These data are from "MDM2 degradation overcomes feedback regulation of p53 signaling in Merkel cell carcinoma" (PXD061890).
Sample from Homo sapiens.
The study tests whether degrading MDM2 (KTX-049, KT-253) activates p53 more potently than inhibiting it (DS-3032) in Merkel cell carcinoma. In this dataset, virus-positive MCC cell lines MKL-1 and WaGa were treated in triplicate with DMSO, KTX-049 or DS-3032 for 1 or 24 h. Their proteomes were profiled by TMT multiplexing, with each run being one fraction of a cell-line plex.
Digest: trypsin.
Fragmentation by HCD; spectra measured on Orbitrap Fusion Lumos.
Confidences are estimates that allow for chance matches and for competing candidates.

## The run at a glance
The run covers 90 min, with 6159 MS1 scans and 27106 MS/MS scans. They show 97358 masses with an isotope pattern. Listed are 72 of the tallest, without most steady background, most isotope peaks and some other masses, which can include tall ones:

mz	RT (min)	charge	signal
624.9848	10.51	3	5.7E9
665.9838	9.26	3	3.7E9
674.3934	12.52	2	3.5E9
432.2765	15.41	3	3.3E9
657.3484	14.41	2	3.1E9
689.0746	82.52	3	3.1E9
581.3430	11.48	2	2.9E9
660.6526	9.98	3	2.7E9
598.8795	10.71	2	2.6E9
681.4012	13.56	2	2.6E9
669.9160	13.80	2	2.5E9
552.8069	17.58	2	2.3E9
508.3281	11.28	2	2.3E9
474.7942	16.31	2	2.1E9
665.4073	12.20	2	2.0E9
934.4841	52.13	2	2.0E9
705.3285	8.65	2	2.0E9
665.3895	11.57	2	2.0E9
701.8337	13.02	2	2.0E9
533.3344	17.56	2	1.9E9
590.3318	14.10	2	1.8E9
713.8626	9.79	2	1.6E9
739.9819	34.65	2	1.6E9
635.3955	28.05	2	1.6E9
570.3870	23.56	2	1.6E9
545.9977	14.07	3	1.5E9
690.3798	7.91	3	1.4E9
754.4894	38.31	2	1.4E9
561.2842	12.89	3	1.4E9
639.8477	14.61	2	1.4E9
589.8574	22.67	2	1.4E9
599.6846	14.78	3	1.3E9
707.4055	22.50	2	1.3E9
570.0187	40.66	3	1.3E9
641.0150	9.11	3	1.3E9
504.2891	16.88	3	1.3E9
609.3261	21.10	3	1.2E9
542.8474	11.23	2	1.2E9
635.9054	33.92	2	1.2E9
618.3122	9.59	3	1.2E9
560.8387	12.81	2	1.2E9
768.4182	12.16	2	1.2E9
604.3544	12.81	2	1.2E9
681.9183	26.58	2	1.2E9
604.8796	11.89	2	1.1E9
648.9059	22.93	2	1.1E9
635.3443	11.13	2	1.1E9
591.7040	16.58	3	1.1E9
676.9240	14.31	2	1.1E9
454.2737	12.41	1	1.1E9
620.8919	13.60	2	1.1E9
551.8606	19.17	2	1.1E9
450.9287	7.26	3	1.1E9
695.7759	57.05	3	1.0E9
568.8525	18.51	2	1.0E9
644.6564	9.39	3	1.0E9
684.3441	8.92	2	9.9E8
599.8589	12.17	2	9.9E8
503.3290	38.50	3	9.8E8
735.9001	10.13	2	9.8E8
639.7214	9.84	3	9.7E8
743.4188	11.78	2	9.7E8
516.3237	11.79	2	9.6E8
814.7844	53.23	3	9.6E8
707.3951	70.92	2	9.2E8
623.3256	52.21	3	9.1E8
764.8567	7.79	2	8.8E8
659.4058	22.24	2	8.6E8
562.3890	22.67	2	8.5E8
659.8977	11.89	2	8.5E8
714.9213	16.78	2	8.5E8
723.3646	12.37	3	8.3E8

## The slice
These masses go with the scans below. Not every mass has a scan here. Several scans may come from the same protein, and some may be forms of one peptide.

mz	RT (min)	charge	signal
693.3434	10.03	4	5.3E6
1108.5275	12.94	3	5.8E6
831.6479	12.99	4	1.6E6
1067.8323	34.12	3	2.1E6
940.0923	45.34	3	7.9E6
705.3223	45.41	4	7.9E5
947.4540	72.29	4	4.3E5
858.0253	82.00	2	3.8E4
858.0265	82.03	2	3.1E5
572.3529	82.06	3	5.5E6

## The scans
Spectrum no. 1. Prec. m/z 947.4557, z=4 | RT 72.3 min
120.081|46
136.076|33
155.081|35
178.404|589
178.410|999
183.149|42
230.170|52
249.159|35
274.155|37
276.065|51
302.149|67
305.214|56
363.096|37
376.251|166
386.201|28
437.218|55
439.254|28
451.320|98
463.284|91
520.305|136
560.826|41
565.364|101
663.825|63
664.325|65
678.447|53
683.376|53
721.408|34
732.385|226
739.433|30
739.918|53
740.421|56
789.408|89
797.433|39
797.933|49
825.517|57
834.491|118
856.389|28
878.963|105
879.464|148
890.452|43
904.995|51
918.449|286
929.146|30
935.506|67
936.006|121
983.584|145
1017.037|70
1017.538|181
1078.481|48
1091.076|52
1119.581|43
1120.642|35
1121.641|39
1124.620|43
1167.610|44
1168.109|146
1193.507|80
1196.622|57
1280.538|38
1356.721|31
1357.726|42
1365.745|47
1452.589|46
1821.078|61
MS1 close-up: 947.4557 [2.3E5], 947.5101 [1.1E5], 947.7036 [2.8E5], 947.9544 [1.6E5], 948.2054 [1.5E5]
Peak labels: y1 = 451.320 | y2 = 565.364 | y3 = 678.447 | y4 = 825.517 | y6 = 983.584 | y7 = 1120.642 | y7^2 = 560.826 | y10 = 1365.745 | y10^2 = 683.376 | y11^2 = 739.918 | y12^2 = 797.433 | y13^2 = 878.963 | y14^2 = 935.506 | y15^2 = 1017.037 | y18^2 = 1167.610 | b1 = 376.251 | b2 = 463.284 | b3 = 520.305 | b5 = 732.385 | b6 = 789.408 | b7 = 918.449 | b8 = 1078.481 | b9 = 1193.507 | b10 = 1280.538 | b12 = 1452.589 | a7 = 890.452 | internal PGF = 302.149 | internal C[+57.0215]DS = 363.096 | F immonium = 120.081 | Y immonium = 136.076 | intact tag = 305.214 | y11^2 isotope = 740.421 | y12^2 isotope = 797.933 | y13^2 isotope = 879.464 | y14^2 isotope = 936.006 | y15^2 isotope = 1017.538 | y7 isotope = 1121.641 | y18^2 isotope = 1168.109
Sequence: [+304.2071]-ASGPDGEC[+57.0215]DSN[+0.9840]GPGFYLYDLGSTHGTFLNK[+304.2071] isolated at M+1
Certainty: 0.90

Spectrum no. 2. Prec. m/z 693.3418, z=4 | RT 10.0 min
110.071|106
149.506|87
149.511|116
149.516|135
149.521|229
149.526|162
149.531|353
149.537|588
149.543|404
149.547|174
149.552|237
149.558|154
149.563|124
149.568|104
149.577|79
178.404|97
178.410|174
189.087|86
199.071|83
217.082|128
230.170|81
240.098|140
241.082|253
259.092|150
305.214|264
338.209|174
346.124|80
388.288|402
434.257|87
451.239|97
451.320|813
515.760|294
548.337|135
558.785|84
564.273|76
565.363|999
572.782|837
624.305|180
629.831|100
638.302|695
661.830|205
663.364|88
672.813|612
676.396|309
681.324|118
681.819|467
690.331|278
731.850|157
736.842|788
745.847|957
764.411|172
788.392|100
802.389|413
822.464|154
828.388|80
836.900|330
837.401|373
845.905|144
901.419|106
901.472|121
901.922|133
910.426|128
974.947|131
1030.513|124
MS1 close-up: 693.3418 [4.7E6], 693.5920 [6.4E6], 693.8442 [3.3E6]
Peak labels: y1 = 451.320 | y2 = 565.363 | y4 = 822.464 | b1 = 434.257 | b3 = 663.364 | b4 = 764.411 | b5 = 901.472 | b5^2 = 451.239 | b6 = 1030.513 | b6^2 = 515.760 | b7^2 = 572.782 | b8^2 = 638.302 | b9^2 = 681.819 | b10^2 = 745.847 | b11^2 = 802.389 | b12^2 = 845.905 | b13^2 = 910.426 | b14^2 = 974.947 | y2-17 = 548.337 | y3-17 = 676.396 | b7-17^2 = 564.273 | b9-18^2 = 672.813 | b10-18^2 = 736.842 | b12-18^2 = 836.900 | b13-18^2 = 901.419 | b13-17^2 = 901.922 | internal SE-28 = 189.087 | internal SE-18 = 199.071 | internal SE = 217.082 | internal EE-18 = 241.082 | internal EE = 259.092 | internal SEE = 346.124 | H immonium = 110.071 | intact tag = 305.214 | b12-18^2 isotope = 837.401
Sequence: [+304.2071]-ETQTHENMSQLSEEEQNK[+304.2071]
Certainty: 0.99

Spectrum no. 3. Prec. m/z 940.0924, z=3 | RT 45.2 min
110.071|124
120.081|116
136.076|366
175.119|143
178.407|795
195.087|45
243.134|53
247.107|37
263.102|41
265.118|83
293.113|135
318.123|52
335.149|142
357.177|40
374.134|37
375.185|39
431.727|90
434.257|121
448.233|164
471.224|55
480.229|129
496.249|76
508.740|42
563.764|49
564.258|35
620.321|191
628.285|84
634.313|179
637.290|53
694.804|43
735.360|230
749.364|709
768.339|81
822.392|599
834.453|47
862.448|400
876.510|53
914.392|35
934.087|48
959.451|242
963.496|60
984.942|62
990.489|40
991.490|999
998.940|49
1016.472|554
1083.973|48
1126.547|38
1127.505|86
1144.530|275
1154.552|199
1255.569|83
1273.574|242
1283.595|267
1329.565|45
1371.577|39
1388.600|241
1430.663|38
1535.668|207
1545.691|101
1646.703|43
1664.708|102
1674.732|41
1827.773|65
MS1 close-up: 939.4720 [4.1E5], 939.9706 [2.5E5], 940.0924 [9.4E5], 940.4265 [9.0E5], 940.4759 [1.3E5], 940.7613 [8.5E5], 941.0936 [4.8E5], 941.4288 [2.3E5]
Peak labels: y1 = 175.119 | y2 = 335.149 | y3 = 448.233 | y4 = 634.313 | y5 = 735.360 | y6 = 822.392 | y7 = 959.451 | y7^2 = 480.229 | y8 = 1016.472 | y8^2 = 508.740 | y9 = 1144.530 | y10 = 1273.574 | y10^2 = 637.290 | y11 = 1388.600 | y11^2 = 694.804 | y12 = 1535.668 | y12^2 = 768.339 | y13 = 1664.708 | y14 = 1827.773 | y14^2 = 914.392 | b1 = 434.257 | b3 = 620.321 | b4 = 749.364 | b5 = 862.448 | b6 = 991.490 | b7 = 1154.552 | b8 = 1283.595 | b9 = 1430.663 | b10 = 1545.691 | b11 = 1674.732 | b14^2 = 998.940 | y2-17 = 318.123 | y7-18^2 = 471.224 | y9-17 = 1127.505 | y9-18^2 = 563.764 | y9-17^2 = 564.258 | y10-18 = 1255.569 | y10-18^2 = 628.285 | y11-17 = 1371.577 | y13-18 = 1646.703 | b16-18^2 = 1083.973 | a5 = 834.453 | a6 = 963.496 | precursor-18^3 = 934.087 | internal GH = 195.087 | internal EL = 243.134 | internal FD = 263.102 | internal EY-28 = 265.118 | internal EY = 293.113 | H immonium = 110.071 | F immonium = 120.081 | Y immonium = 136.076
Sequence: [+304.2071]-EGEELEYEFDEQGHSTWLC[+57.0215]R
Certainty: 0.99

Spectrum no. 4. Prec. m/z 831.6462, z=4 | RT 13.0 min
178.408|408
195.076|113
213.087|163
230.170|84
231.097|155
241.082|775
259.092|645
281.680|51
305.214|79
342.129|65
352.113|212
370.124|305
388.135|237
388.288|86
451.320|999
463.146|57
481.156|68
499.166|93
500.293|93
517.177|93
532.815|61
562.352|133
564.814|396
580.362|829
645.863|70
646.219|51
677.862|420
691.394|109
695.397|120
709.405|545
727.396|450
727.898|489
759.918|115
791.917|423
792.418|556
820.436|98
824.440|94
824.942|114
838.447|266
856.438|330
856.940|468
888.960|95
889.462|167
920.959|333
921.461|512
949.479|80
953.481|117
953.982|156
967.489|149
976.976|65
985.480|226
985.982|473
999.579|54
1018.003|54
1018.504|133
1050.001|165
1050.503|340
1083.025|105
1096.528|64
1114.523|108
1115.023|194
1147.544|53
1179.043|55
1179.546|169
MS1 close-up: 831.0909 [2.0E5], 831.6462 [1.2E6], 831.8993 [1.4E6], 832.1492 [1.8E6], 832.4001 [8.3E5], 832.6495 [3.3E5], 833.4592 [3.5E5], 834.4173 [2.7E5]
Peak labels: y1 = 451.320 | y2 = 580.362 | y3 = 709.405 | y4 = 838.447 | y5 = 967.489 | y6 = 1096.528 | b3 = 999.579 | b3^2 = 500.293 | b4^2 = 564.814 | b6^2 = 677.862 | b7^2 = 727.396 | b8^2 = 791.917 | b9^2 = 856.438 | b10^2 = 920.959 | b11^2 = 985.480 | b12^2 = 1050.001 | b13^2 = 1114.523 | b14^2 = 1179.043 | y2-18 = 562.352 | y2-18^2 = 281.680 | y3-18 = 691.394 | y4-18 = 820.436 | y5-18 = 949.479 | b11-17^2 = 976.976 | internal EE-28 = 231.097 | internal EE-18 = 241.082 | internal EE = 259.092 | internal DEP = 342.129 | internal EEE-18 = 370.124 | internal EEE = 388.135 | internal EEEE = 517.177 | intact tag = 305.214 | b7^2 isotope = 727.898 | b8^2 isotope = 792.418 | b9^2 isotope = 856.940 | b10^2 isotope = 921.461 | b11^2 isotope = 985.982 | b12^2 isotope = 1050.503 | b13^2 isotope = 1115.023
Sequence: [+304.2071]-M[+15.9949]K[+304.2071]DEPEVEEEEEEEEEEEK[+304.2071]
Certainty: 0.99

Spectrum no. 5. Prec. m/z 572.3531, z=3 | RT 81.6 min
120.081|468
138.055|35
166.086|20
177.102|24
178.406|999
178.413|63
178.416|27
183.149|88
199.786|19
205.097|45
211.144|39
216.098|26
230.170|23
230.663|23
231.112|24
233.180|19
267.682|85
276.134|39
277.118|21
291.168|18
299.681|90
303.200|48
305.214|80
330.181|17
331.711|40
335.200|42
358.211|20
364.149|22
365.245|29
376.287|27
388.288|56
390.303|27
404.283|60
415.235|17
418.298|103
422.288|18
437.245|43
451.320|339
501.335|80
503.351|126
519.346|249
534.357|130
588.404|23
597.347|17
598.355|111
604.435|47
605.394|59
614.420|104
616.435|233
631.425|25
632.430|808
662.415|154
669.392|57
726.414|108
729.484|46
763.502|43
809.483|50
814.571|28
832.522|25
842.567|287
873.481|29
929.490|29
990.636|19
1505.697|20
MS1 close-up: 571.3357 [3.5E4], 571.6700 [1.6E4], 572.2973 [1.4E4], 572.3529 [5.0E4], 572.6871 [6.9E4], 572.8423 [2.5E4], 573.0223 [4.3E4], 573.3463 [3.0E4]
Peak labels: y1 = 451.320 | y2 = 598.355 | y2^2 = 299.681 | y3 = 669.392 | y3^2 = 335.200 | y4 = 726.414 | y5 = 873.481 | y5^2 = 437.245 | b1 = 418.298 | b2 = 519.346 | b3 = 632.430 | b4 = 729.484 | b5 = 842.567 | y2-64 = 534.357 | y2-64^2 = 267.682 | y2-17^2 = 291.168 | y3-64 = 605.394 | y3-64^2 = 303.200 | y4-64 = 662.415 | y5-64 = 809.483 | b2-18 = 501.335 | b3-18 = 614.420 | a1 = 390.303 | a3 = 604.435 | a5 = 814.571 | internal FG-28 = 177.102 | internal LP-28 = 183.149 | internal FG = 205.097 | internal LP = 211.144 | internal FGA = 276.134 | internal PLF = 358.211 | internal PLFG = 415.235 | F immonium = 120.081 | intact tag = 305.214
Sequence: [+304.2071]-LTLPLFGAM[+15.9949]K[+304.2071]
Certainty: 0.99

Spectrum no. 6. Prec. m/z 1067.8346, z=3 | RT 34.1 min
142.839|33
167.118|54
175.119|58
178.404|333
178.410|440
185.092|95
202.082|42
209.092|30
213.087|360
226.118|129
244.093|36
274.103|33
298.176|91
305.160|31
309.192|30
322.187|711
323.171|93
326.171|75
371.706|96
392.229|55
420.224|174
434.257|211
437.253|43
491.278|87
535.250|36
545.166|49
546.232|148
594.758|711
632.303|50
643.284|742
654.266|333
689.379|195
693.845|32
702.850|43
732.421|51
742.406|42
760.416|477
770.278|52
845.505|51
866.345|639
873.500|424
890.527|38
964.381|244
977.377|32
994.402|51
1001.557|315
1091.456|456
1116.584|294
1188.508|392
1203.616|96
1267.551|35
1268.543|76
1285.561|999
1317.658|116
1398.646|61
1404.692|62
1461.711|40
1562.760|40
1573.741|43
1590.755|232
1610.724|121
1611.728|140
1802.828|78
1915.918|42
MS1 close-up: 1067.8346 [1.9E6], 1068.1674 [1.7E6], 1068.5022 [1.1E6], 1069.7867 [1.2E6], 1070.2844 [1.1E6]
Peak labels: y1 = 175.119 | y2 = 322.187 | y5 = 654.266 | y7 = 866.345 | y8 = 994.402 | y9 = 1091.456 | y9^2 = 546.232 | y10 = 1188.508 | y10^2 = 594.758 | y11 = 1285.561 | y11^2 = 643.284 | y12 = 1398.646 | y14 = 1610.724 | b1 = 434.257 | b2 = 491.278 | b4 = 689.379 | b5 = 760.416 | b6 = 873.500 | b7 = 1001.557 | b8 = 1116.584 | b9 = 1203.616 | b10 = 1317.658 | b11 = 1404.692 | b12 = 1461.711 | b13 = 1590.755 | b15 = 1802.828 | b16 = 1915.918 | y2-17 = 305.160 | y8-17 = 977.377 | y11-18 = 1267.551 | y11-17 = 1268.543 | b5-18 = 742.406 | b13-17 = 1573.741 | a5 = 732.421 | a6 = 845.505 | a13 = 1562.760 | internal PD-28 = 185.092 | internal SN = 202.082 | internal PD = 213.087 | internal PQ = 226.118 | internal QD = 244.093 | internal SGE = 274.103 | internal PPQ = 323.171 | internal PDI = 326.171 | internal PPPQ = 420.224 | internal PPQPD = 535.250 | internal PDC[+57.0215]GD = 545.166 | internal PPPQPD = 632.303 | y14 isotope = 1611.728
Sequence: [+304.2071]-EGPTALQDSNSGEPDIPPPQPDC[+57.0215]GDFR isolated at M+1
Certainty: 0.99

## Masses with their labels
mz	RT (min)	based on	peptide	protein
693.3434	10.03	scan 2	[+304.2071]-ETQTHENMSQLSEEEQNK[+304.2071]	SLC4A1AP
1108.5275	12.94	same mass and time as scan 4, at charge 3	[+304.2071]-M[+15.9949]K[+304.2071]DEPEVEEEEEEEEEEEK[+304.2071]	SLC4A1AP
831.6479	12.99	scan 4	[+304.2071]-M[+15.9949]K[+304.2071]DEPEVEEEEEEEEEEEK[+304.2071]	SLC4A1AP
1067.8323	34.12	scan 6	[+304.2071]-EGPTALQDSNSGEPDIPPPQPDC[+57.0215]GDFR isolated at M+1	SLC4A1AP
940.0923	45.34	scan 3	[+304.2071]-EGEELEYEFDEQGHSTWLC[+57.0215]R	SLC4A1AP
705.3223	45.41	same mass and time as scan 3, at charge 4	[+304.2071]-EGEELEYEFDEQGHSTWLC[+57.0215]R	SLC4A1AP
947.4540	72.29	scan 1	[+304.2071]-ASGPDGEC[+57.0215]DSN[+0.9840]GPGFYLYDLGSTHGTFLNK[+304.2071] isolated at M+1	SLC4A1AP
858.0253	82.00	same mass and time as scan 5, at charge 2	[+304.2071]-LTLPLFGAM[+15.9949]K[+304.2071]	SLC4A1AP
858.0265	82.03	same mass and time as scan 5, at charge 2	[+304.2071]-LTLPLFGAM[+15.9949]K[+304.2071]	SLC4A1AP
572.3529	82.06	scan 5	[+304.2071]-LTLPLFGAM[+15.9949]K[+304.2071]	SLC4A1AP

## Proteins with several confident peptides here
- Scans 1, 2, 3, 4, 5 and 6: 6 peptides of Kanadaptin (SLC4A1AP, Q9BWU0). These scans cover residues 49-75, 163-192, 327-346, 549-558, 587-605 and 647-664 of its 742 residues.